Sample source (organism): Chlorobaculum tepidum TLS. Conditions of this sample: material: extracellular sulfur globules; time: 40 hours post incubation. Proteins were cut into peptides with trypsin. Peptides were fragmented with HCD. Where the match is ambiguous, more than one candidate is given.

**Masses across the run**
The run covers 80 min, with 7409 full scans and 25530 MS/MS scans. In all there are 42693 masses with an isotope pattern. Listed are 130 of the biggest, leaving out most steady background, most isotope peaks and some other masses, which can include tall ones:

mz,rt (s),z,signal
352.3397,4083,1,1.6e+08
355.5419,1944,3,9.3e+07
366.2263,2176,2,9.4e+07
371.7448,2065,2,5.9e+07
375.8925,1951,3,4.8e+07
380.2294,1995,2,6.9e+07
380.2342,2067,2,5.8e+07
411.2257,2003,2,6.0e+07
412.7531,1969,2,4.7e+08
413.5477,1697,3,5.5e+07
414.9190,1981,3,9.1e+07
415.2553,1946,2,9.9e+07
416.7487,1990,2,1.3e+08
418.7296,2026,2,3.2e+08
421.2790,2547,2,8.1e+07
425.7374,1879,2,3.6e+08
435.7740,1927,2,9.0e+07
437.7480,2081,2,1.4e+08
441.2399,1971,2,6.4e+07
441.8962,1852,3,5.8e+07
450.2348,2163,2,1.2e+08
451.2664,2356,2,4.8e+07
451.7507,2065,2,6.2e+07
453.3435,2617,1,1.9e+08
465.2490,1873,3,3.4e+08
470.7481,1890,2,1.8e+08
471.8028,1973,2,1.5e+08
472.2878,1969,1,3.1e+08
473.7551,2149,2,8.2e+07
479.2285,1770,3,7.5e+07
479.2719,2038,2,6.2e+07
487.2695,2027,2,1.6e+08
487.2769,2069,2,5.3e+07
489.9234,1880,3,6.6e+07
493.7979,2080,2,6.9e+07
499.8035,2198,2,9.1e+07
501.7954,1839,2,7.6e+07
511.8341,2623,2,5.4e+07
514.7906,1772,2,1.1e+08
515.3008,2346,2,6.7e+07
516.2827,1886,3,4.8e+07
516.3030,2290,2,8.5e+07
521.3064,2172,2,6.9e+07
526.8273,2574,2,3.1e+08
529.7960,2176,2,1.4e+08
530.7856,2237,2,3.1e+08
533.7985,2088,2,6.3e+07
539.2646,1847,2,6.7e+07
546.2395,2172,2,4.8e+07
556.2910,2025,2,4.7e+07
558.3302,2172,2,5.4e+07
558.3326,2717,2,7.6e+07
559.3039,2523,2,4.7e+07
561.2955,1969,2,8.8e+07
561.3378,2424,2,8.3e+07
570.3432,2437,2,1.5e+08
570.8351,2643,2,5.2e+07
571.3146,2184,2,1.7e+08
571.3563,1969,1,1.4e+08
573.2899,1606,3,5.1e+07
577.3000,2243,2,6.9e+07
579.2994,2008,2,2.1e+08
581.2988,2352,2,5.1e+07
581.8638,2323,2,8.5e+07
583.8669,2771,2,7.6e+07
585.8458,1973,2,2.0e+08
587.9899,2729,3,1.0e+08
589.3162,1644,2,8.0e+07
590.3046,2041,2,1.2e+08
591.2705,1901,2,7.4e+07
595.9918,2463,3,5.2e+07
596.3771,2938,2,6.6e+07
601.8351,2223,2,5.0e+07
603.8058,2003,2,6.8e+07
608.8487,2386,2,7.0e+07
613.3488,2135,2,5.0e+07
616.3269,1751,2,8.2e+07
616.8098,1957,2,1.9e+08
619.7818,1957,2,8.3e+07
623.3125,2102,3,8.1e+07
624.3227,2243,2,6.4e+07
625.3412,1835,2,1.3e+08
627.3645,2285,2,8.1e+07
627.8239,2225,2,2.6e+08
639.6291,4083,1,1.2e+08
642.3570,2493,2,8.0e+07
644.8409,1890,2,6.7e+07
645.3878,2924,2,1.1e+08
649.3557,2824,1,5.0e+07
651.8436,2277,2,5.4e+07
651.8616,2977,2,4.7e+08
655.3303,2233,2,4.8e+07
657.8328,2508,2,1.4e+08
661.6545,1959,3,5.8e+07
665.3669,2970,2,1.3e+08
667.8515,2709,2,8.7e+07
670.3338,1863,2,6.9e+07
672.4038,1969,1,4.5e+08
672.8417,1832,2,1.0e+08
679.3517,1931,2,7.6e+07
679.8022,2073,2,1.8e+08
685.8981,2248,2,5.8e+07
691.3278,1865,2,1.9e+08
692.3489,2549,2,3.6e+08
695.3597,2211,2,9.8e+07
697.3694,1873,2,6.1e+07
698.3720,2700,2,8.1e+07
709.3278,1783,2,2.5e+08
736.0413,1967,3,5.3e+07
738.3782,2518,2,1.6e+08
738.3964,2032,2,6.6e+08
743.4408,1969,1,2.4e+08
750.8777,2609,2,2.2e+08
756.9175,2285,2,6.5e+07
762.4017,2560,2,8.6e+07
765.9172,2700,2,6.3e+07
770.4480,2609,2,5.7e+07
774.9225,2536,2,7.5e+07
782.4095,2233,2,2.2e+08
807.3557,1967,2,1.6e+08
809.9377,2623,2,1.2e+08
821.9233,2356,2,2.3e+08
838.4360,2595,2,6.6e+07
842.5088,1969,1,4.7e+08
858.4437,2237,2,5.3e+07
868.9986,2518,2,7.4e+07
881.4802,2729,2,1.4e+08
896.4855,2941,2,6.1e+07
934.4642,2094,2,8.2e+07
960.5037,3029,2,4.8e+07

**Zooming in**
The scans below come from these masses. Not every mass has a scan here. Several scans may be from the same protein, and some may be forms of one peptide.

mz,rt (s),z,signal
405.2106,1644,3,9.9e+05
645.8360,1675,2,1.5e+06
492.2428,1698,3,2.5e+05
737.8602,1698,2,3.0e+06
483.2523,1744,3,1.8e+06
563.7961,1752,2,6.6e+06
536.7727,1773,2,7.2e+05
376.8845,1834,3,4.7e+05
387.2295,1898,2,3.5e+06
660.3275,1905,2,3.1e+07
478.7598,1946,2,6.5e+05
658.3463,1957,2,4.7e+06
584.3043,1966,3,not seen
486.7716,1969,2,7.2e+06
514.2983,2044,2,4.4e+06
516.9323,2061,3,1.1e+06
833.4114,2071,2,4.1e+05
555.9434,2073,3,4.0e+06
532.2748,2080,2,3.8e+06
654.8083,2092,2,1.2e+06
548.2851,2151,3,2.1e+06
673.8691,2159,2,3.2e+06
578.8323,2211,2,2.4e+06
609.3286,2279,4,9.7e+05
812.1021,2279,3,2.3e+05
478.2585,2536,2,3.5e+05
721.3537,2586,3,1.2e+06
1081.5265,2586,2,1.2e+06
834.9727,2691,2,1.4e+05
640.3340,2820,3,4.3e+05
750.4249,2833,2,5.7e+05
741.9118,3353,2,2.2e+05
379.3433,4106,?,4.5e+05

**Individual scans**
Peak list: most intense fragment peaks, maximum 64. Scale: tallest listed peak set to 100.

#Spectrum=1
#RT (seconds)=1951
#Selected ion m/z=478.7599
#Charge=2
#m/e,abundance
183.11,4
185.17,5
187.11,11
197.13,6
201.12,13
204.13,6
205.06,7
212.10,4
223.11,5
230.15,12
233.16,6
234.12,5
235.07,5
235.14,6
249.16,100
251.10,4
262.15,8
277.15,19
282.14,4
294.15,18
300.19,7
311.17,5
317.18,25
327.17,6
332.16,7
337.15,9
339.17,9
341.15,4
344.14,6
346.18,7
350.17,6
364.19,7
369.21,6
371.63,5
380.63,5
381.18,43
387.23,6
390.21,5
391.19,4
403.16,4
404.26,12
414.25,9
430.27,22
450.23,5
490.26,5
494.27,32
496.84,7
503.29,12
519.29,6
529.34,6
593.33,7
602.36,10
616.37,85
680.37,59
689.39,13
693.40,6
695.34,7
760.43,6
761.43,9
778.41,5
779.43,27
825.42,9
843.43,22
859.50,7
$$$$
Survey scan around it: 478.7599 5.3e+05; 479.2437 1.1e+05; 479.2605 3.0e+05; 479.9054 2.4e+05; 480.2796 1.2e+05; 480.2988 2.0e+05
Sequences that fit:
1) IYSVISM(ox)K (confidence 99%)
Interpreted peaks: {"230.15": "y2-CH4SO", "249.16": "a2", "277.15": "b2", "294.15": "y2", "300.19": "internal SVI", "317.18": "y3-CH4SO", "332.16": "internal YSV-H2O", "346.18": "b3-H2O", "350.17": "internal YSV", "364.19": "b3", "381.18": "y3", "387.23": "internal SVIS", "430.27": "y4-CH4SO", "494.27": "y4", "529.34": "y5-CH4SO", "593.33": "y5", "616.37": "y6-CH4SO", "680.37": "y6", "779.43": "y7-CH4SO", "825.42": "y7-H2O", "843.43": "y7"}

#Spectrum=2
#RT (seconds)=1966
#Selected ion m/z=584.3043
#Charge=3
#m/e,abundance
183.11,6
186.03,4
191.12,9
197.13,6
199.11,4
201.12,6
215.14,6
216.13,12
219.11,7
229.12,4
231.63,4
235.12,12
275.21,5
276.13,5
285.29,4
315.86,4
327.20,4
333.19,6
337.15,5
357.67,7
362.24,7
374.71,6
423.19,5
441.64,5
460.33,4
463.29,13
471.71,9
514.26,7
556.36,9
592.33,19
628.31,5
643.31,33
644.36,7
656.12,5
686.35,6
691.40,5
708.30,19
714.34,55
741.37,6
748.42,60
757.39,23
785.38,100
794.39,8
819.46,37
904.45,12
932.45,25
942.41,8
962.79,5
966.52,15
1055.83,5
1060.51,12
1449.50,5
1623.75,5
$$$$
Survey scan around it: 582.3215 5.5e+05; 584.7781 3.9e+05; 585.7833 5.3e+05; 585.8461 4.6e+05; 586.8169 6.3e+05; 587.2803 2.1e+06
Sequences that fit:
1) REEVEAAFAGVETSKK (confidence 99%)
Interpreted peaks: {"191.12": "internal AF-CO", "201.12": "internal EV-CO", "216.13": "internal SK", "219.11": "internal AF", "229.12": "internal EV", "275.21": "y2", "276.13": "internal FAG", "357.67": "b6 2+", "362.24": "y3", "374.71": "y7 2+", "463.29": "y4", "514.26": "b4", "592.33": "y5", "643.31": "b5", "686.35": "a6", "691.40": "y6", "714.34": "b6", "748.42": "y7", "757.39": "a7", "785.38": "b7", "794.39": "b15-NH3 2+", "819.46": "y8", "904.45": "a8", "932.45": "b8", "966.52": "y9", "1060.51": "b10"}

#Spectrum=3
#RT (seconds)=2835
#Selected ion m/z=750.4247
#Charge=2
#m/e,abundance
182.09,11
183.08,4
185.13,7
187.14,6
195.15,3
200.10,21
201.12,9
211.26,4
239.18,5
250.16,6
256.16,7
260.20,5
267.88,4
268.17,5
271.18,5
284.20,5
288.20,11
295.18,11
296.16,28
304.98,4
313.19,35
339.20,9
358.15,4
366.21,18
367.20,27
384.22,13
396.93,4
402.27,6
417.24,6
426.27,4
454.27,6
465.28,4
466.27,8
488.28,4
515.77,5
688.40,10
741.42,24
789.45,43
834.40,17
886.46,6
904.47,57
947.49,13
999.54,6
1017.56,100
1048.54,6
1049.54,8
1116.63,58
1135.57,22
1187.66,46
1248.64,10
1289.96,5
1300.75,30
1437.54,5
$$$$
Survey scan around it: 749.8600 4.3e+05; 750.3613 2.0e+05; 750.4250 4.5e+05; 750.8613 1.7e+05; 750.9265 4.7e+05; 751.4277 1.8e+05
Sequences that fit:
1) QALAVLDTSIAELR (confidence 99%)
Interpreted peaks: {"182.09": "b2-H2O", "183.08": "b2-NH3", "185.13": "internal AL", "200.10": "b2", "201.12": "internal SI", "256.16": "internal ALA", "271.18": "y2-NH3", "284.20": "internal LAV", "288.20": "y2", "295.18": "b3-H2O", "296.16": "b3-NH3", "313.19": "b3", "366.21": "b4-H2O", "367.20": "b4-NH3", "384.22": "b4", "417.24": "y3", "465.28": "b5-H2O", "466.27": "b5-NH3", "488.28": "y4", "688.40": "y6", "741.42": "parent-H2O 2+", "789.45": "y7", "886.46": "y8-H2O", "904.47": "y8", "999.54": "y9-H2O", "1017.56": "y9", "1116.63": "y10", "1187.66": "y11", "1300.75": "y12"}

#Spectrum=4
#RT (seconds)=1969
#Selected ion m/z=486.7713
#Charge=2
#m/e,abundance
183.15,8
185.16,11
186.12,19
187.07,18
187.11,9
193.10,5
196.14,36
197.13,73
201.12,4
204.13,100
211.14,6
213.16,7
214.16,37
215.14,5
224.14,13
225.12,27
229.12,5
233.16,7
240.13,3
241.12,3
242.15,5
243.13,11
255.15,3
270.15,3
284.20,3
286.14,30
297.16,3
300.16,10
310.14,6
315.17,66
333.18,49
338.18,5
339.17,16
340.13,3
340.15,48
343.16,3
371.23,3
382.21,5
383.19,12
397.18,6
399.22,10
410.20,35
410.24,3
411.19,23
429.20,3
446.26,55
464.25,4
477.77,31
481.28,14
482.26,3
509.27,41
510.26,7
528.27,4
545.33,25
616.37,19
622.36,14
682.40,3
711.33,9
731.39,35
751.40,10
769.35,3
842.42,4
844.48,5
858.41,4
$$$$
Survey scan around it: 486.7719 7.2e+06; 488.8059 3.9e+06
Sequences that fit:
1) QLDAVIEGK (confidence 99%)
Interpreted peaks: {"185.16": "internal VI-CO", "186.12": "y2-H2O", "187.07": "internal DA", "187.11": "y2-NH3", "201.12": "internal LD-CO", "204.13": "y2", "213.16": "internal VI", "214.16": "a2", "215.14": "internal IE-CO", "224.14": "b2-H2O", "225.12": "b2-NH3", "229.12": "internal LD", "242.15": "b2", "243.13": "internal IE", "284.20": "internal AVI", "286.14": "internal DAV", "300.16": "internal LDA", "315.17": "y3-H2O", "333.18": "y3", "339.17": "b3-H2O", "340.15": "b3-NH3", "399.22": "internal LDAV", "410.20": "b4-H2O", "411.19": "b4-NH3", "446.26": "y4", "477.77": "parent-H2O 2+", "509.27": "b5-H2O", "510.26": "b5-NH3", "545.33": "y5", "616.37": "y6", "622.36": "b6-H2O", "731.39": "y7", "751.40": "b7-H2O", "844.48": "y8"}

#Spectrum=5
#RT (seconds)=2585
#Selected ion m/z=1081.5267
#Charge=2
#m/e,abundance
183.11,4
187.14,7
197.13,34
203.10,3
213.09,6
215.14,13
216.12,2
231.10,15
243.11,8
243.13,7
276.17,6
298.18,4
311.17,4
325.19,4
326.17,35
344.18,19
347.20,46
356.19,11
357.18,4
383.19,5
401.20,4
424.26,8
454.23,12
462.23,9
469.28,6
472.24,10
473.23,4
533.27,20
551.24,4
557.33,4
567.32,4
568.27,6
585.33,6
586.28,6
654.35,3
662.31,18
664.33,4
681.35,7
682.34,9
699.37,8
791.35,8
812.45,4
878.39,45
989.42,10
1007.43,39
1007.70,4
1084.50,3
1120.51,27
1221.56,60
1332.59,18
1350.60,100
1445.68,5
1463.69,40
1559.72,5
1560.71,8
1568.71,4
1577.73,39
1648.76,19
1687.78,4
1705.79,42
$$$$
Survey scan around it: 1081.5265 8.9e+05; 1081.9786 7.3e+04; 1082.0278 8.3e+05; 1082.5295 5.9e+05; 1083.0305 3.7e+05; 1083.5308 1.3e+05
Sequences that fit:
1) ITELGANIETLESEEADATR (confidence 99%)
Interpreted peaks: {"187.14": "a2", "197.13": "b2-H2O", "203.10": "internal TE-CO", "213.09": "internal TE-H2O", "215.14": "b2", "231.10": "internal TE", "243.11": "internal GAN", "243.13": "internal EL", "276.17": "y2", "326.17": "b3-H2O", "344.18": "b3", "347.20": "y3", "356.19": "internal LGAN", "357.18": "internal NIE", "401.20": "internal TELG", "462.23": "y4", "473.23": "internal ETLE", "533.27": "y5", "557.33": "a6", "567.32": "b6-H2O", "585.33": "b6", "662.31": "y6", "681.35": "b7-H2O", "682.34": "b7-NH3", "699.37": "b7", "791.35": "y7", "812.45": "b8", "878.39": "y8", "989.42": "y9-H2O", "1007.43": "y9", "1120.51": "y10", "1221.56": "y11", "1332.59": "y12-H2O", "1350.60": "y12", "1445.68": "y13-H2O", "1463.69": "y13", "1559.72": "y14-H2O", "1560.71": "y14-NH3", "1577.73": "y14", "1648.76": "y15", "1687.78": "y16-H2O", "1705.79": "y16"}

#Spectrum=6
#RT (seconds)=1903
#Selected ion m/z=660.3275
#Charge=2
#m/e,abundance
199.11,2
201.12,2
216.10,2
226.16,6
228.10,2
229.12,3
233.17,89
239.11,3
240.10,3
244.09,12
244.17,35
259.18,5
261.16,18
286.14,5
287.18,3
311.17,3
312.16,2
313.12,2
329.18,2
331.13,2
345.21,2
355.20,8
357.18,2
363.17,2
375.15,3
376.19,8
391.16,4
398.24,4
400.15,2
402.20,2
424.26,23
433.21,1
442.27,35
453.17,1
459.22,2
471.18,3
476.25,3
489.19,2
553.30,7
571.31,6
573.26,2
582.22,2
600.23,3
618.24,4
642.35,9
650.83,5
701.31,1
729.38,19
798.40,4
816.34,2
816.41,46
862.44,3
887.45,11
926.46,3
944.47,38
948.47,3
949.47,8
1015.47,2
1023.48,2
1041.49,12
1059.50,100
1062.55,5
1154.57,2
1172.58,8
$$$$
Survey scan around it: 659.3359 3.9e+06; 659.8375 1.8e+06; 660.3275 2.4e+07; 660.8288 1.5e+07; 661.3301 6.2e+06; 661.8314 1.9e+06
Sequences that fit:
1) FLDGASSAEPTPK (confidence 99%)
Interpreted peaks: {"199.11": "internal PT", "201.12": "internal LD-CO", "216.10": "internal GAS", "226.16": "y2-H2O", "229.12": "internal LD", "233.17": "a2", "244.09": "internal DGA", "244.17": "y2", "261.16": "b2", "286.14": "internal LDG", "331.13": "internal DGAS", "345.21": "y3", "357.18": "internal LDGA", "375.15": "internal SSAE", "376.19": "b3", "424.26": "y4-H2O", "433.21": "b4", "442.27": "y4", "553.30": "y5-H2O", "571.31": "y5", "642.35": "y6", "729.38": "y7", "798.40": "y8-H2O", "816.41": "y8", "887.45": "y9", "926.46": "y10-H2O", "944.47": "y10", "1041.49": "y11-H2O", "1059.50": "y11", "1154.57": "y12-H2O", "1172.58": "y12"}

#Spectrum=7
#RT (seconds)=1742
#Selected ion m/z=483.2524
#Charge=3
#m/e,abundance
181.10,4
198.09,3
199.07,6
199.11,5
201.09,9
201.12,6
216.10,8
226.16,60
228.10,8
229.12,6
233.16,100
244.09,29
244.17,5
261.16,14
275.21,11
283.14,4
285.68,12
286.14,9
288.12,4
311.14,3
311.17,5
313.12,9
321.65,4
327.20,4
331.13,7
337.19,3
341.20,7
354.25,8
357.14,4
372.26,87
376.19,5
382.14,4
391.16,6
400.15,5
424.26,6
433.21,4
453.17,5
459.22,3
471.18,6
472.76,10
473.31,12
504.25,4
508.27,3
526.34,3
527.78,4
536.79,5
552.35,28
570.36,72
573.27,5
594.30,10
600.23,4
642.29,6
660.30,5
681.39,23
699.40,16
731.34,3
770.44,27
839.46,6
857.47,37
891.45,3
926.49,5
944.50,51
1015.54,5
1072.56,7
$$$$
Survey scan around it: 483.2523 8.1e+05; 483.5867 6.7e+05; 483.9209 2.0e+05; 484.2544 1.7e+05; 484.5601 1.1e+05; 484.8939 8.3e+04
Compared with scan 6, this peptide measures about 128.09 Da heavier. Shared peaks include that scan's b2, b3 and b4. Shifted by that mass: scan 6's y2 to 372.26 (y3 here), y3 to 473.31 (y4 here), y4 to 570.36 (y5 here), y5 to 699.40 (y6 here), y6 to 770.44 (y7 here).
Sequences that fit:
1) FLDGASSAEPTPKK (confidence 99%)
Interpreted peaks: {"181.10": "internal PT-H2O", "198.09": "internal GAS-H2O", "199.11": "internal PT", "201.09": "internal AE", "201.12": "internal LD-CO", "216.10": "internal GAS", "226.16": "internal PK", "229.12": "internal LD", "233.16": "a2", "244.09": "internal DGA", "261.16": "b2", "275.21": "y2", "285.68": "y5 2+", "286.14": "internal LDG", "288.12": "internal SAE", "327.20": "internal TPK", "331.13": "internal DGAS", "341.20": "y6-H2O 2+", "354.25": "y3-H2O", "372.26": "y3", "376.19": "b3", "424.26": "internal PTPK", "433.21": "b4", "472.76": "y9 2+", "473.31": "y4", "504.25": "b5", "508.27": "y10 2+", "527.78": "y11-H2O 2+", "536.79": "y11 2+", "552.35": "y5-H2O", "570.36": "y5", "573.27": "b6-H2O", "594.30": "y12 2+", "660.30": "b7-H2O", "681.39": "y6-H2O", "699.40": "y6", "731.34": "b8-H2O", "770.44": "y7", "839.46": "y8-H2O", "857.47": "y8", "926.49": "y9-H2O", "944.50": "y9", "1015.54": "y10", "1072.56": "y11"}

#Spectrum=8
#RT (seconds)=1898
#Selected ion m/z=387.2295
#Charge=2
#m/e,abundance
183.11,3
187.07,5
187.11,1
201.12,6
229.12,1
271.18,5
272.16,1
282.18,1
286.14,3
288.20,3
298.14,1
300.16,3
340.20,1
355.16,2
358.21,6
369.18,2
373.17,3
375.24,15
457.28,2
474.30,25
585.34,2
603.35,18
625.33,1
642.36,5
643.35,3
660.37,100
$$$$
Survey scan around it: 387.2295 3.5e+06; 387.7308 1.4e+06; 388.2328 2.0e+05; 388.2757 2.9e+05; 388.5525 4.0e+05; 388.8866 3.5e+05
Sequences that fit:
1) IGEVSLR (confidence 99%)
Interpreted peaks: {"183.11": "internal SL-H2O", "187.07": "internal GE", "187.11": "internal VS", "201.12": "internal SL", "229.12": "internal EV", "271.18": "y2-NH3", "272.16": "a3", "286.14": "internal GEV", "288.20": "y2", "300.16": "b3", "358.21": "y3-NH3", "373.17": "internal GEVS", "375.24": "y3", "457.28": "y4-NH3", "474.30": "y4", "585.34": "y5-H2O", "603.35": "y5", "642.36": "y6-H2O", "643.35": "y6-NH3", "660.37": "y6"}

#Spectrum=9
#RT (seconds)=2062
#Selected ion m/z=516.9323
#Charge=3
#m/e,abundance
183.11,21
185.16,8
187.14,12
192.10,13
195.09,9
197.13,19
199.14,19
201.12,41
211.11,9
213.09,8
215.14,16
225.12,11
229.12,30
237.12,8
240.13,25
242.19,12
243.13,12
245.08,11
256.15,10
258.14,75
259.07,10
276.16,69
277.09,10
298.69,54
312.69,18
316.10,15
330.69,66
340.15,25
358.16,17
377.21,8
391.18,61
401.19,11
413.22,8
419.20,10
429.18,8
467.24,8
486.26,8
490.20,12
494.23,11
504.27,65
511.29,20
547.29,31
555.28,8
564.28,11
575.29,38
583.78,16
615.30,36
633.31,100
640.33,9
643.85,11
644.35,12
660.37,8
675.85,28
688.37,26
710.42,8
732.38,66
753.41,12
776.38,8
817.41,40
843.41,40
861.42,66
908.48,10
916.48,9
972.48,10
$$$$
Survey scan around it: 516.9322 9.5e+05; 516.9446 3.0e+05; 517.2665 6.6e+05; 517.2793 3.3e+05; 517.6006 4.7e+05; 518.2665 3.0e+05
Sequences that fit:
1) LKEM(ox)GIEVEIDEK (confidence 99%)
Interpreted peaks: {"201.12": "internal EV-CO", "211.11": "internal EV-H2O", "215.14": "internal IE-CO", "225.12": "internal IE-H2O", "229.12": "internal EV", "242.19": "b2", "243.13": "internal IE", "245.08": "internal DE", "258.14": "y2-H2O", "259.07": "internal EM(ox)-H2O", "276.16": "y2", "277.09": "internal EM(ox)", "340.15": "internal EVE-H2O", "358.16": "internal EVE", "391.18": "y3", "486.26": "y4-H2O", "504.27": "y4", "511.29": "b5-CH4SO", "547.29": "a5", "575.29": "b5", "615.30": "y5-H2O", "633.31": "y5", "660.37": "a6", "688.37": "b6", "732.38": "y6", "753.41": "b7-CH4SO", "817.41": "b7", "843.41": "y7-H2O", "861.42": "y7", "916.48": "b8"}

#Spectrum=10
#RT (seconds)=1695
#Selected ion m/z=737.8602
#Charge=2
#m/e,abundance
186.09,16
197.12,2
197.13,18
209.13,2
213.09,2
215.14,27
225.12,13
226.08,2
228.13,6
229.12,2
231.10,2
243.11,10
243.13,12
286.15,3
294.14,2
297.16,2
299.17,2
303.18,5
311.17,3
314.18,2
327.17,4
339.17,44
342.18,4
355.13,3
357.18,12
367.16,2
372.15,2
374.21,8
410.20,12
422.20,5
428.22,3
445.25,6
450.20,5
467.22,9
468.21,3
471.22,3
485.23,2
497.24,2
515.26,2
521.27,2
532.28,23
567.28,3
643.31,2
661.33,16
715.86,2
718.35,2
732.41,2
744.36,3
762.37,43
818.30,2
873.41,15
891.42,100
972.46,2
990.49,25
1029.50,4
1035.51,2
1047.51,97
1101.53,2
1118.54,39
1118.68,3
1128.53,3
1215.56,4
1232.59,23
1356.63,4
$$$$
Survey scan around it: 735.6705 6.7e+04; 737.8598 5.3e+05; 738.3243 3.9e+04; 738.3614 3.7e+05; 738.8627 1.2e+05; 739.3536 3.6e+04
Sequences that fit:
1) ELNAGVETESAAQR (confidence 99%)
Interpreted peaks: {"186.09": "internal NA", "213.09": "internal ET-H2O", "215.14": "a2", "225.12": "b2-H2O", "228.13": "internal LN", "229.12": "internal VE", "231.10": "internal ET", "243.11": "internal NAG", "243.13": "b2", "286.15": "y2-NH3", "299.17": "internal LNA", "303.18": "y2", "339.17": "b3-H2O", "342.18": "internal NAGV", "357.18": "b3", "374.21": "y3", "410.20": "b4-H2O", "428.22": "b4", "445.25": "y4", "467.22": "b5-H2O", "468.21": "b5-NH3", "485.23": "b5", "515.26": "y5-NH3", "532.28": "y5", "567.28": "b6-NH3", "643.31": "y6-H2O", "661.33": "y6", "744.36": "y7-H2O", "762.37": "y7", "873.41": "y8-H2O", "891.42": "y8", "990.49": "y9", "1029.50": "y10-H2O", "1047.51": "y10", "1118.54": "y11", "1215.56": "y12-NH3", "1232.59": "y12"}

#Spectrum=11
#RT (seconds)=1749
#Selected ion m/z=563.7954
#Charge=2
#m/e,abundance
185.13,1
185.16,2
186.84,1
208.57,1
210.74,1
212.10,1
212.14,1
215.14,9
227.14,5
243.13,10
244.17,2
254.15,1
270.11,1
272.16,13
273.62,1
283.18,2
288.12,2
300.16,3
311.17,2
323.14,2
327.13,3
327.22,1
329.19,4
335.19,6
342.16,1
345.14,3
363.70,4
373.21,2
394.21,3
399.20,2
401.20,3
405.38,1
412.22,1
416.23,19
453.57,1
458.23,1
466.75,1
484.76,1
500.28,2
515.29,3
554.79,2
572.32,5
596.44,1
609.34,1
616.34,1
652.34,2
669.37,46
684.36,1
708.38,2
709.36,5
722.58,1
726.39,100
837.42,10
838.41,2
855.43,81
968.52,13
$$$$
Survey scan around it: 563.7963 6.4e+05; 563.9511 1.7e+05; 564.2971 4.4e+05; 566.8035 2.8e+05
Sequences that fit:
1) SAIEGPGVSGPR (confidence 99%)
Interpreted peaks: {"185.13": "internal AI", "212.10": "internal GPG", "215.14": "internal IE-CO", "243.13": "internal IE", "244.17": "a3", "254.15": "b3-H2O", "272.16": "b3", "300.16": "internal IEG", "311.17": "internal GPGV", "329.19": "y3", "335.19": "y7 2+", "363.70": "y8 2+", "373.21": "a4", "399.20": "y4-NH3", "401.20": "b4", "416.23": "y4", "458.23": "b5", "484.76": "y10 2+", "515.29": "y5", "554.79": "parent-H2O 2+", "572.32": "y6", "652.34": "y7-NH3", "669.37": "y7", "708.38": "y8-H2O", "709.36": "y8-NH3", "726.39": "y8", "838.41": "y9-NH3", "968.52": "y10"}

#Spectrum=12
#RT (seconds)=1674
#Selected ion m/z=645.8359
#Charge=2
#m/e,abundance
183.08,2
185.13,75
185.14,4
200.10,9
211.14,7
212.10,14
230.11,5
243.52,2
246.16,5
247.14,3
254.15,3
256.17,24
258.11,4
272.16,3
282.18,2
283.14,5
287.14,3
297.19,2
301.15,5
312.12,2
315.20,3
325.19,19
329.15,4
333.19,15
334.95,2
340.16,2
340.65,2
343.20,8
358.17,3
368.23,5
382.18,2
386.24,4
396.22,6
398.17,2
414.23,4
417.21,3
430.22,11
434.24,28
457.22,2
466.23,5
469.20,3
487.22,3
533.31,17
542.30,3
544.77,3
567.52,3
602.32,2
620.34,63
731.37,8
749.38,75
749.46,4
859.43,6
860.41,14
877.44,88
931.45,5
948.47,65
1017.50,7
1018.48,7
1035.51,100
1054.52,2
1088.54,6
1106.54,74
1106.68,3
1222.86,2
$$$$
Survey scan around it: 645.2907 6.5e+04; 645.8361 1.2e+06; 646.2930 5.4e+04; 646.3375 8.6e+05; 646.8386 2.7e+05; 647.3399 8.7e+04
Sequences that fit:
1) ALASAQESVTSAR (confidence 99%)
Interpreted peaks: {"185.13": "b2", "200.10": "internal AQ", "212.10": "internal ASA-H2O", "230.11": "internal ASA", "246.16": "y2", "254.15": "internal LAS-H2O", "256.17": "b3", "258.11": "internal QE", "272.16": "internal LAS", "287.14": "internal SAQ", "315.20": "a4", "325.19": "b4-H2O", "329.15": "internal AQE", "333.19": "y3", "343.20": "b4", "358.17": "internal ASAQ", "386.24": "a5", "396.22": "b5-H2O", "414.23": "b5", "417.21": "y4-NH3", "430.22": "y8-H2O 2+", "434.24": "y4", "466.23": "y9-NH3 2+", "533.31": "y5", "542.30": "b6", "544.77": "y11-H2O 2+", "602.32": "y6-H2O", "620.34": "y6", "731.37": "y7-H2O", "749.38": "y7", "859.43": "y8-H2O", "860.41": "y8-NH3", "877.44": "y8", "931.45": "y9-NH3", "948.47": "y9", "1017.50": "y10-H2O", "1018.48": "y10-NH3", "1035.51": "y10", "1088.54": "y11-H2O", "1106.54": "y11"}

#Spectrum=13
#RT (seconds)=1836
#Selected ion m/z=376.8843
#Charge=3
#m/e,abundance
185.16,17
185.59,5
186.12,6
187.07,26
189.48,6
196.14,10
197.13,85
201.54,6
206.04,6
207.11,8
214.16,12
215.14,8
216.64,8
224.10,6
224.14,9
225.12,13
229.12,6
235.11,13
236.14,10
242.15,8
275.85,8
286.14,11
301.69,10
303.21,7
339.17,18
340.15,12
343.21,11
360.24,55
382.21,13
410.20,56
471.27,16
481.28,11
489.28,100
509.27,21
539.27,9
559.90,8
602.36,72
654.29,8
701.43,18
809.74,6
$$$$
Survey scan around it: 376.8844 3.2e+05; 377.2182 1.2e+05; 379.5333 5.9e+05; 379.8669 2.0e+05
Against scan 4, the neutral mass is about 156.10 Da heavier. Shared peaks include scan 4's b2. Moved by the same mass: that scan's y2 to 360.24 (y3 here), y3 to 489.28 (y4 here), y4 to 602.36 (y5 here), y5 to 701.43 (y6 here).
Sequences that fit:
1) QLDAVIEGKR (confidence 99%)
Interpreted peaks: {"186.12": "internal GK", "187.07": "internal DA", "214.16": "a2", "224.14": "b2-H2O", "225.12": "b2-NH3", "229.12": "internal LD", "236.14": "y4-H2O 2+", "242.15": "b2", "286.14": "internal DAV", "301.69": "y5 2+", "303.21": "y2", "339.17": "b3-H2O", "340.15": "b3-NH3", "343.21": "y3-NH3", "360.24": "y3", "410.20": "b4-H2O", "471.27": "y4-H2O", "489.28": "y4", "509.27": "b5-H2O", "602.36": "y5", "701.43": "y6"}

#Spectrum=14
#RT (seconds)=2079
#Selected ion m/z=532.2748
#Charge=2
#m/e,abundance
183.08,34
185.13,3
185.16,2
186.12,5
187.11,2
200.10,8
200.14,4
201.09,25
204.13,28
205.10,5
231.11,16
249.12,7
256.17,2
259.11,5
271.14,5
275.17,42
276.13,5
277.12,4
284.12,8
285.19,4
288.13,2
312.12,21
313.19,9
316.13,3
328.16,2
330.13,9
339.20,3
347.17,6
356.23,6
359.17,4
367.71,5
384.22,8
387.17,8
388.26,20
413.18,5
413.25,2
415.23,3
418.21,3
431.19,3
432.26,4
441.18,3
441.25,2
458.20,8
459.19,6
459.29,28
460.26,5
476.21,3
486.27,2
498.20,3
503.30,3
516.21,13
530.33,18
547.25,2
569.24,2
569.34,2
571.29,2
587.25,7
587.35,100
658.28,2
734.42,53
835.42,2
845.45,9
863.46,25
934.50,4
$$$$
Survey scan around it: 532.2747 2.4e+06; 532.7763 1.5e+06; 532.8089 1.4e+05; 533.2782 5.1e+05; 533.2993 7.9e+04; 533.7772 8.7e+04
Sequences that fit:
1) EAEFGAALAGK (confidence 99%)
Interpreted peaks: {"183.08": "b2-H2O", "185.13": "internal AL", "186.12": "y2-H2O", "187.11": "y2-NH3", "200.10": "internal GAA", "201.09": "b2", "204.13": "y2", "205.10": "internal FG", "249.12": "internal EF-CO", "256.17": "internal AAL", "259.11": "internal EF-H2O", "275.17": "y3", "276.13": "internal FGA", "277.12": "internal EF", "312.12": "b3-H2O", "313.19": "internal GAAL", "330.13": "b3", "347.17": "internal FGAA", "367.71": "y8 2+", "388.26": "y4", "459.19": "b4-H2O", "459.29": "y5", "516.21": "b5-H2O", "530.33": "y6", "587.25": "b6-H2O", "587.35": "y7", "658.28": "b7-H2O", "734.42": "y8", "845.45": "y9-H2O", "863.46": "y9", "934.50": "y10"}

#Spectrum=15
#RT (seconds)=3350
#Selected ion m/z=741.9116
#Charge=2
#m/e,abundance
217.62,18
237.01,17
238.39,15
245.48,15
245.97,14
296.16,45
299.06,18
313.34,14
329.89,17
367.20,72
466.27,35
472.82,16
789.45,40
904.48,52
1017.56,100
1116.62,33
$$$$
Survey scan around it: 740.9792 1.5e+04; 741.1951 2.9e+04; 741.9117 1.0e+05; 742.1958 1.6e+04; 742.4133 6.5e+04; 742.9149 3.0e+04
Against scan 3, the neutral mass is about 17.03 Da lighter. Recurring here: scan 3's y7, y8, y9 and y10. Shifted by that mass: that scan's b3 to 296.16, b4 to 367.20.
Sequences that fit:
1) (pyro)-QALAVLDTSIAELR (confidence 90%)
Interpreted peaks: {"296.16": "b3", "367.20": "b4", "466.27": "b5", "789.45": "y7", "904.48": "y8", "1017.56": "y9", "1116.62": "y10"}

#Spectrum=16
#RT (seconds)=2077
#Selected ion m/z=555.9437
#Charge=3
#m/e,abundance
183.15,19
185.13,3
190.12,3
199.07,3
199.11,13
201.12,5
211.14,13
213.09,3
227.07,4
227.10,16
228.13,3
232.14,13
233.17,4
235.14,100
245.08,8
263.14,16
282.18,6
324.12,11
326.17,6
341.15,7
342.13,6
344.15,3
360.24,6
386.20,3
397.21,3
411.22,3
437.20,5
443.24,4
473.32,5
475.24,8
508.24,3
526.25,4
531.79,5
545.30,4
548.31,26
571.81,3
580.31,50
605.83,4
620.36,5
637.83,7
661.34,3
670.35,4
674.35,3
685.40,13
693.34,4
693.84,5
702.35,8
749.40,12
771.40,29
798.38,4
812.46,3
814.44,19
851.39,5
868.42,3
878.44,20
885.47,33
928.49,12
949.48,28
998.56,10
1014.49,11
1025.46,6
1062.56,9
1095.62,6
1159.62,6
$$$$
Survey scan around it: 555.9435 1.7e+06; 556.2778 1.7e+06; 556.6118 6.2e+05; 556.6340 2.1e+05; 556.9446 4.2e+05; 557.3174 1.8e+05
Sequences that fit:
1) YVEDPLAEEM(ox)LKGR (confidence 99%)
Interpreted peaks: {"183.15": "internal PL-CO", "185.13": "internal LA", "211.14": "internal PL", "213.09": "internal DP", "227.07": "internal ED-H2O", "232.14": "y2", "235.14": "a2", "245.08": "internal ED", "263.14": "b2", "282.18": "internal PLA", "324.12": "internal EDP-H2O", "326.17": "internal DPL", "342.13": "internal EDP", "344.15": "internal VED", "360.24": "y3", "397.21": "internal DPLA", "411.22": "internal PLAE", "443.24": "y8-CH4SO 2+", "473.32": "y4", "475.24": "y8 2+", "531.79": "y9 2+", "548.31": "y10-CH4SO 2+", "580.31": "y10 2+", "605.83": "y11-CH4SO 2+", "620.36": "y5", "637.83": "y11 2+", "670.35": "y12-CH4SO 2+", "685.40": "y6-CH4SO", "693.34": "y12-H2O 2+", "693.84": "y12-H2O 2+ iso1", "702.35": "y12 2+", "749.40": "y6", "814.44": "y7-CH4SO", "878.44": "y7", "949.48": "y8", "998.56": "y9-CH4SO", "1062.56": "y9", "1095.62": "y10-CH4SO", "1159.62": "y10"}

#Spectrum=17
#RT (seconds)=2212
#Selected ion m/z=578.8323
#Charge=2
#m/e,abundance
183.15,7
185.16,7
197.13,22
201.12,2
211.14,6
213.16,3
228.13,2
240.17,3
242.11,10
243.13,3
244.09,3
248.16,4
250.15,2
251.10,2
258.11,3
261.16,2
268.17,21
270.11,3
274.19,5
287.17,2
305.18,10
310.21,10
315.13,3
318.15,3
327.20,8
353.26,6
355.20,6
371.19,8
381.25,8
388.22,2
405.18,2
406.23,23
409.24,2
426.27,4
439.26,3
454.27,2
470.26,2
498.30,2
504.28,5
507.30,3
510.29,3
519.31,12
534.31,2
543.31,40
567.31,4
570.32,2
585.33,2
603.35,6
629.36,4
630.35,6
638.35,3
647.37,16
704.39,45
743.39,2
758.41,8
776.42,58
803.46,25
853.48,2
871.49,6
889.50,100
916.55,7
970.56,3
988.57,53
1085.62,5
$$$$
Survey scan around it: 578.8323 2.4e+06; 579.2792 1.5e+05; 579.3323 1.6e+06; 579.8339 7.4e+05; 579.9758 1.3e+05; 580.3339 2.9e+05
Sequences that fit:
1) APVLEQITGTK (confidence 99%)
Interpreted peaks: {"185.16": "internal VL-CO", "197.13": "internal PV", "213.16": "internal VL", "240.17": "a3", "243.13": "internal LE", "248.16": "y2", "250.15": "b3-H2O", "258.11": "internal EQ", "268.17": "b3", "287.17": "y3-H2O", "305.18": "y3", "310.21": "internal PVL", "353.26": "a4", "371.19": "internal LEQ", "381.25": "b4", "388.22": "y4-H2O", "406.23": "y4", "439.26": "internal PVLE", "470.26": "internal VLEQ", "510.29": "b5", "519.31": "y5", "534.31": "y10-H2O 2+", "543.31": "y10 2+", "567.31": "internal PVLEQ", "570.32": "parent-NH3 2+", "629.36": "y6-H2O", "630.35": "y6-NH3", "638.35": "b6", "647.37": "y6", "758.41": "y7-H2O", "776.42": "y7", "871.49": "y8-H2O", "889.50": "y8", "970.56": "y9-H2O", "988.57": "y9", "1085.62": "y10"}
Another precursor seems to contribute: SGPLVTVTEVR (2+), giving b3 242.11, y2 274.19, b4 355.20, b5 454.27, y4 504.28, y5 603.35, y6 704.39, y7 803.46, y8 916.55

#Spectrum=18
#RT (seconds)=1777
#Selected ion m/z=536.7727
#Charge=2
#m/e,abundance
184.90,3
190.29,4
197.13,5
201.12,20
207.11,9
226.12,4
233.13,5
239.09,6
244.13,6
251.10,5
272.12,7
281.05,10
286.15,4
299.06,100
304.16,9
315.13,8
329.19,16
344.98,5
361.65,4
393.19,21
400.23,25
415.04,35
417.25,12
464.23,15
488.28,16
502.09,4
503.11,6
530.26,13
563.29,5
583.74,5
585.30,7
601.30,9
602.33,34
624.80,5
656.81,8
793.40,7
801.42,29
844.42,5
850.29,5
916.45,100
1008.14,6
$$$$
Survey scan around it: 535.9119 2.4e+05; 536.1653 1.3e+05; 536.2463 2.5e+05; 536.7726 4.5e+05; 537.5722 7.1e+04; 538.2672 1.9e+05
Sequences that fit:
1) EAAAQENLAR (confidence 35%)
2) something else (confidence 65%)
Interpreted peaks: {"244.13": "a3", "272.12": "b3", "585.30": "y5-NH3", "602.33": "y5", "801.42": "y7"}

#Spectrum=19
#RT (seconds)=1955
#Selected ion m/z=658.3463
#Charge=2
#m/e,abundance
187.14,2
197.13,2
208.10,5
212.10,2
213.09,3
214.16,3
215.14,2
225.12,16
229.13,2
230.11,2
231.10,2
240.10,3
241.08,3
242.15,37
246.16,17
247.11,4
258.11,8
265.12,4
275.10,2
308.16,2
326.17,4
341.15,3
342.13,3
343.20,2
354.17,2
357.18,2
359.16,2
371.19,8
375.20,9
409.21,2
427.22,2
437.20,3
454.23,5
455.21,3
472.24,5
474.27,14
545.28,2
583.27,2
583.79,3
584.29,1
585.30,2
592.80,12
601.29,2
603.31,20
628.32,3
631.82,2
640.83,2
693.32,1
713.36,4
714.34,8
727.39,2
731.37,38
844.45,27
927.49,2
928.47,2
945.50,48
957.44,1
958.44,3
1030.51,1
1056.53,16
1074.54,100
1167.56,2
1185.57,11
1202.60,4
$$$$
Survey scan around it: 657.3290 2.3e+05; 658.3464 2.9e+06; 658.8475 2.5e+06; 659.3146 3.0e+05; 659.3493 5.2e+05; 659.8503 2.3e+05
Sequences that fit:
1) LQETLQEVEAR (confidence 99%)
Interpreted peaks: {"187.14": "internal TL-CO", "197.13": "internal TL-H2O", "213.09": "internal ET-H2O", "214.16": "a2", "215.14": "internal TL", "225.12": "b2-NH3", "229.13": "y2-NH3", "230.11": "internal QE-CO", "231.10": "internal ET", "240.10": "internal QE-H2O", "242.15": "b2", "246.16": "y2", "258.11": "internal QE", "341.15": "internal QET-H2O", "343.20": "a3", "354.17": "b3-NH3", "357.18": "y6-H2O 2+", "359.16": "internal QET", "371.19": "b3", "375.20": "y3", "454.23": "b4-H2O", "455.21": "b4-NH3", "472.24": "b4", "474.27": "y4", "585.30": "y5-H2O", "592.80": "y10-H2O 2+", "603.31": "y5", "713.36": "y6-H2O", "714.34": "y6-NH3", "731.37": "y6", "844.45": "y7", "927.49": "y8-H2O", "928.47": "y8-NH3", "945.50": "y8", "1056.53": "y9-H2O", "1074.54": "y9", "1185.57": "y10-NH3", "1202.60": "y10"}

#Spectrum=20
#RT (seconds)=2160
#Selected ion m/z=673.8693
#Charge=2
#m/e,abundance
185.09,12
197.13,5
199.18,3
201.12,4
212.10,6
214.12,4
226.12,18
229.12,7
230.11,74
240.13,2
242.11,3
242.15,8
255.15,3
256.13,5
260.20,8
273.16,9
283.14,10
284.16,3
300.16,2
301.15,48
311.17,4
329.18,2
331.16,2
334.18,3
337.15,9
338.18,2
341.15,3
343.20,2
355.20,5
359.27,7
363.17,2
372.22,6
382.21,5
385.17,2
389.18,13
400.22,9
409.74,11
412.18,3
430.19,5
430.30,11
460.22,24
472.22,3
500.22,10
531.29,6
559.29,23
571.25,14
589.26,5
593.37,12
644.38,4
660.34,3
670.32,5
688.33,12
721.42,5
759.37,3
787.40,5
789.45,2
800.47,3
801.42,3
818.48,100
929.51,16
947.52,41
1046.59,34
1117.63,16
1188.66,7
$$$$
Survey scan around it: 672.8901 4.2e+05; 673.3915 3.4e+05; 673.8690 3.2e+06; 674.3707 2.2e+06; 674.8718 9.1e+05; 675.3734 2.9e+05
Sequences that fit:
1) SAAAVEPQYAVLK (confidence 99%)
Interpreted peaks: {"201.12": "internal VE-CO", "212.10": "b3-H2O", "214.12": "internal AAA", "226.12": "internal PQ", "229.12": "internal VE", "230.11": "b3", "242.15": "internal AAV", "260.20": "y2", "273.16": "a4", "283.14": "b4-H2O", "300.16": "internal AVE", "301.15": "b4", "334.18": "internal YAV", "359.27": "y3", "363.17": "internal QYA", "372.22": "a5", "382.21": "b5-H2O", "389.18": "internal PQY", "400.22": "b5", "409.74": "y7 2+", "430.30": "y4", "460.22": "internal PQYA", "559.29": "internal PQYAV", "593.37": "y5", "721.42": "y6", "818.48": "y7", "929.51": "y8-H2O", "947.52": "y8", "1046.59": "y9", "1117.63": "y10", "1188.66": "y11"}

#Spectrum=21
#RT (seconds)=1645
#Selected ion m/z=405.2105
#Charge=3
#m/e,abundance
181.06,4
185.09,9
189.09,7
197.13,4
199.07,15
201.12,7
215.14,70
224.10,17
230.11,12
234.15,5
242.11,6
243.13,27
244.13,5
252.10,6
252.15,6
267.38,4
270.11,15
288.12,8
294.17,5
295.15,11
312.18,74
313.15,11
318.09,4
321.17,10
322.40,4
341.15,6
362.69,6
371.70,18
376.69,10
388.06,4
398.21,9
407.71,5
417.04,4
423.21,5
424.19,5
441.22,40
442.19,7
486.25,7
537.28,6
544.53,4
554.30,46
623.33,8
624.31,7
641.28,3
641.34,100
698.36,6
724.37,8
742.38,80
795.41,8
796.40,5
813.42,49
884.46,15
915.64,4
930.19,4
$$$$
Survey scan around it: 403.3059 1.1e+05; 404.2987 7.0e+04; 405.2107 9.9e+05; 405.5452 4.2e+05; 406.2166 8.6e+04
Sequences that fit:
1) LESAATSLEHR (confidence 99%)
Interpreted peaks: {"189.09": "internal TS", "201.12": "internal SL", "215.14": "a2", "230.11": "internal SAA", "243.13": "b2", "244.13": "internal AAT", "270.11": "internal ESA-H2O", "288.12": "internal ESA", "294.17": "y2-H2O", "295.15": "y2-NH3", "312.18": "y2", "321.17": "y5 2+", "362.69": "y6-H2O 2+", "371.70": "y6 2+", "398.21": "y7-H2O 2+", "423.21": "y3-H2O", "441.22": "y3", "486.25": "y9 2+", "537.28": "y4-NH3", "554.30": "y4", "623.33": "y5-H2O", "624.31": "y5-NH3", "641.34": "y5", "724.37": "y6-H2O", "742.38": "y6", "795.41": "y7-H2O", "796.40": "y7-NH3", "813.42": "y7", "884.46": "y8"}

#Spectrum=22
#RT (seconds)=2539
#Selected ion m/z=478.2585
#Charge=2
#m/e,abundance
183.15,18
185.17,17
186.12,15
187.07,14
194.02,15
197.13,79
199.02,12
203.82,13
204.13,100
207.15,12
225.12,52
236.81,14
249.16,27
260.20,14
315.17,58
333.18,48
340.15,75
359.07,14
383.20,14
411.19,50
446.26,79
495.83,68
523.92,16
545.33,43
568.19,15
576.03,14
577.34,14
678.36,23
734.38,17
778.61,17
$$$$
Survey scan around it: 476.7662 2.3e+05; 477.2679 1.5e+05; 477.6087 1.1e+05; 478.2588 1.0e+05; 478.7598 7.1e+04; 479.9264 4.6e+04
Compared with scan 4, this peptide measures about 17.03 Da lighter. Recurring here: scan 4's y2, y3, y4 and y5. Shifted by that mass: scan 4's b2 to 225.12.
Sequences that fit:
1) (pyro)-QLDAVIEGK (confidence 99%)
Interpreted peaks: {"186.12": "y2-H2O", "187.07": "internal DA", "197.13": "a2", "204.13": "y2", "225.12": "b2", "315.17": "y3-H2O", "333.18": "y3", "340.15": "b3", "383.20": "a4", "411.19": "b4", "446.26": "y4", "545.33": "y5", "734.38": "b7-H2O"}

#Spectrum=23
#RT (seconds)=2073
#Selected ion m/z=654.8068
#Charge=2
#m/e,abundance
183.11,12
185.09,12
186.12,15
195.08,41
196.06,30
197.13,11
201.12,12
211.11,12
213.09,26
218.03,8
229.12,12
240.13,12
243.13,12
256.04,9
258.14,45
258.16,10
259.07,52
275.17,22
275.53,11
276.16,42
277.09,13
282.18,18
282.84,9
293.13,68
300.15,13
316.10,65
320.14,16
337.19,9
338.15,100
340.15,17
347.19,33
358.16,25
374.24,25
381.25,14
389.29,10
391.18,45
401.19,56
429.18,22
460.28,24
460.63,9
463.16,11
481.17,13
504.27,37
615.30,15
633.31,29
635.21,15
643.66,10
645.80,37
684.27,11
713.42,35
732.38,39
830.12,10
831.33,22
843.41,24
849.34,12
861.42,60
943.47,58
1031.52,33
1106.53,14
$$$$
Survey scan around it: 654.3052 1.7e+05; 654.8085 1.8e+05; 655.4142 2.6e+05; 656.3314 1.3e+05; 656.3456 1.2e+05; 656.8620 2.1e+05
Sequences that fit:
1) EM(ox)GIEVEIDEK with an M+1 precursor (confidence 99%)
Interpreted peaks: {"213.09": "b2-CH4SO", "258.14": "y2-H2O", "259.07": "b2-H2O", "276.16": "y2", "277.09": "b2", "300.15": "internal GIE", "316.10": "b3-H2O", "340.15": "internal EVE-H2O", "358.16": "internal EVE", "391.18": "y3", "429.18": "b4-H2O", "504.27": "y4", "615.30": "y5-H2O", "633.31": "y5", "732.38": "y6", "843.41": "y7-H2O", "861.42": "y7", "1031.52": "y9"}

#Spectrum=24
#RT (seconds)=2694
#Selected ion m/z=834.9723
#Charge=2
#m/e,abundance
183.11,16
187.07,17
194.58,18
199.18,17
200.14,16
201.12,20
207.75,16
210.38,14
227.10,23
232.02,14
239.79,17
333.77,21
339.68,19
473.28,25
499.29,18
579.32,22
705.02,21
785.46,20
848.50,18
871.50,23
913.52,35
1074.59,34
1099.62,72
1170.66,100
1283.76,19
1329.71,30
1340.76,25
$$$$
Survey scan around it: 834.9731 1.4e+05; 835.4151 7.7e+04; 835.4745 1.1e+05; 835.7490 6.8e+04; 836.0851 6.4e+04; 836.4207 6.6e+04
Sequences that fit:
1) AVASGIASVQQAIGQLR (confidence 90%)
Interpreted peaks: {"473.28": "y4", "499.29": "b6", "785.46": "y7", "913.52": "y8", "1099.62": "y10", "1170.66": "y11", "1283.76": "y12", "1340.76": "y13"}

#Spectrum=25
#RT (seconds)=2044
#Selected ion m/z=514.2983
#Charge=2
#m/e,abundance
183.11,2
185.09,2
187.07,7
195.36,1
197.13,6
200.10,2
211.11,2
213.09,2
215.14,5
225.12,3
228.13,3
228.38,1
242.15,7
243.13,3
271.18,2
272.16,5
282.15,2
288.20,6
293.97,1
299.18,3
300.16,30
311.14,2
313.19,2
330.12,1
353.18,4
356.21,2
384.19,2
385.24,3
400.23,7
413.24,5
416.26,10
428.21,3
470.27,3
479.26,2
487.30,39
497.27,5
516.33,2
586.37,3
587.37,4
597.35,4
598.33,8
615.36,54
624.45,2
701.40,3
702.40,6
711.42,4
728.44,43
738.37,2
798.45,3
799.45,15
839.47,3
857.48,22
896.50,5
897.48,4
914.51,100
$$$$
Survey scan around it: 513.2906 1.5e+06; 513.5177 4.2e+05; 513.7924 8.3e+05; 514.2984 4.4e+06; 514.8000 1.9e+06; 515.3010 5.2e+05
Sequences that fit:
1) IGELQAQLR (confidence 99%)
Interpreted peaks: {"187.07": "internal GE", "200.10": "internal QA", "215.14": "internal EL-CO", "225.12": "internal EL-H2O", "242.15": "internal LQ", "243.13": "internal EL", "271.18": "y2-NH3", "272.16": "a3", "282.15": "b3-H2O", "288.20": "y2", "300.16": "b3", "313.19": "internal LQA", "356.21": "y6-NH3 2+", "385.24": "a4", "413.24": "b4", "416.26": "y3", "428.21": "internal GELQ", "470.27": "y4-NH3", "487.30": "y4", "598.33": "y5-NH3", "615.36": "y5", "711.42": "y6-NH3", "728.44": "y6", "839.47": "y7-H2O", "857.48": "y7", "896.50": "y8-H2O", "897.48": "y8-NH3", "914.51": "y8"}

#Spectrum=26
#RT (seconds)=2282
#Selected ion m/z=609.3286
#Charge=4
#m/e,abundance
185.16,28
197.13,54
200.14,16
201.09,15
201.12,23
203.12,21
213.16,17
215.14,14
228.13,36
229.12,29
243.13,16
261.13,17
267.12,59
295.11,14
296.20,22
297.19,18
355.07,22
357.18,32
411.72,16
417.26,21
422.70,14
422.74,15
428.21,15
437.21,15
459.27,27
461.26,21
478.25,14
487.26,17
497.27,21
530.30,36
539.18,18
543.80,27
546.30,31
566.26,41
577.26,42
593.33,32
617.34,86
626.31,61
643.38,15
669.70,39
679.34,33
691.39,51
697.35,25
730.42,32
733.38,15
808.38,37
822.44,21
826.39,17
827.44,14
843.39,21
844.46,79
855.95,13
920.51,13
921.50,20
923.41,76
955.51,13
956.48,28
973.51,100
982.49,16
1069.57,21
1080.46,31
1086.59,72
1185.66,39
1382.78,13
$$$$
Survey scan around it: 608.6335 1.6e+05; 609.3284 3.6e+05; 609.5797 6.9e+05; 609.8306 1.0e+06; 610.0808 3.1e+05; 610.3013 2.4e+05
Sequences that fit:
1) AGVEAPAKEAEPVVLENLAENKR (confidence 99%)
Interpreted peaks: {"185.16": "internal VL-CO", "197.13": "internal PV", "200.14": "a3", "201.09": "internal EA", "201.12": "internal VE-CO", "213.16": "internal VL", "215.14": "internal LE-CO", "228.13": "b3", "229.12": "internal VE", "243.13": "internal LE", "296.20": "internal PVV", "297.19": "internal PAK", "357.18": "b4", "417.26": "y3", "422.74": "y7 2+", "428.21": "b5", "461.26": "y12 3+", "478.25": "y8-H2O 2+", "487.26": "y8 2+", "497.27": "internal PAKEA", "543.80": "y9 2+", "546.30": "y4", "593.33": "y10 2+", "617.34": "y5", "626.31": "internal PAKEAE", "669.70": "y18 3+", "691.39": "y12 2+", "730.42": "y6", "827.44": "y7-NH3", "844.46": "y7", "855.95": "y15 2+", "956.48": "y8-NH3", "973.51": "y8", "1069.57": "y9-NH3", "1086.59": "y9", "1185.66": "y10"}
Another precursor seems to contribute: M(ox)FDEIEFDR (2+), giving b2 295.11, y3 437.21, b4 539.18, y4 566.26, y5 679.34, y6 808.38, y7 923.41

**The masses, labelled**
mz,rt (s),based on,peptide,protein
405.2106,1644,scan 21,LESAATSLEHR,sbcC
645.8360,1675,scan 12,ALASAQESVTSAR,sbcC
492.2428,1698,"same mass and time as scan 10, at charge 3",ELNAGVETESAAQR,sbcC
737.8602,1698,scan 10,ELNAGVETESAAQR,sbcC
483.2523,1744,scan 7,FLDGASSAEPTPKK,clpC
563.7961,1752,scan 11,SAIEGPGVSGPR,sbcC
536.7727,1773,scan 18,EAAAQENLAR (only a guess),"sbcC, if the peptide is right"
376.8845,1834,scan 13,QLDAVIEGKR,sbcC
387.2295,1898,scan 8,IGEVSLR,sbcC
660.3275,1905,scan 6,FLDGASSAEPTPK,clpC
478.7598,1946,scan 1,IYSVISM(ox)K,sbcC
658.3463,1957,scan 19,LQETLQEVEAR,sbcC
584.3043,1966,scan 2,REEVEAAFAGVETSKK,sbcC
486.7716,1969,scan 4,QLDAVIEGK,sbcC
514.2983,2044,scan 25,IGELQAQLR,sbcC
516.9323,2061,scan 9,LKEM(ox)GIEVEIDEK,clpC
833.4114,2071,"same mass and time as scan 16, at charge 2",YVEDPLAEEM(ox)LKGR,clpC
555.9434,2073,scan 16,YVEDPLAEEM(ox)LKGR,clpC
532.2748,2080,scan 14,EAEFGAALAGK,sbcC
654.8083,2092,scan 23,EM(ox)GIEVEIDEK with an M+1 precursor,clpC
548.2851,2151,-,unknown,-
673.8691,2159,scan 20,SAAAVEPQYAVLK,sbcC
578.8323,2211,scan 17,APVLEQITGTK,sbcC
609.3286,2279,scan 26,AGVEAPAKEAEPVVLENLAENKR,sbcC
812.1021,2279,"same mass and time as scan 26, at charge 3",AGVEAPAKEAEPVVLENLAENKR,sbcC
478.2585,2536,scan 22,(pyro)-QLDAVIEGK,sbcC
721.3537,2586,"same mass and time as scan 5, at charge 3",ITELGANIETLESEEADATR,sbcC
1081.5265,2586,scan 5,ITELGANIETLESEEADATR,sbcC
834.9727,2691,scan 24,AVASGIASVQQAIGQLR,sbcC
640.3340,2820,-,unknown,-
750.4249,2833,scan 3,QALAVLDTSIAELR,sbcC
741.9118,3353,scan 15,(pyro)-QALAVLDTSIAELR,sbcC
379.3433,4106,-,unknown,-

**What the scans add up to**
- Scans 1, 2, 3, 4, 5, 8, 10, 11, 12, 13, 14, 15, 17, 19, 20, 21, 22, 24, 25 and 26: 18 peptides of Exonuclease SbcC (sbcC, Q8KDA7). These scans cover residues 129-139, 170-188, 234-247, 288-300, 340-352, 360-369, 446-462, 536-555, 680-702, 823-829, 846-861, 902-915, 929-939, 960-970, 1005-1013 and 1211-1222 of its 1222 residues. Scan 18 may belong here too.
- Scans 6, 7, 9, 16 and 23: 5 peptides of ATP-dependent Clp protease, ATP-binding subunit ClpC (clpC, Q8KFX9). These scans cover residues 760-772, 798-811 and 831-844 of its 854 residues.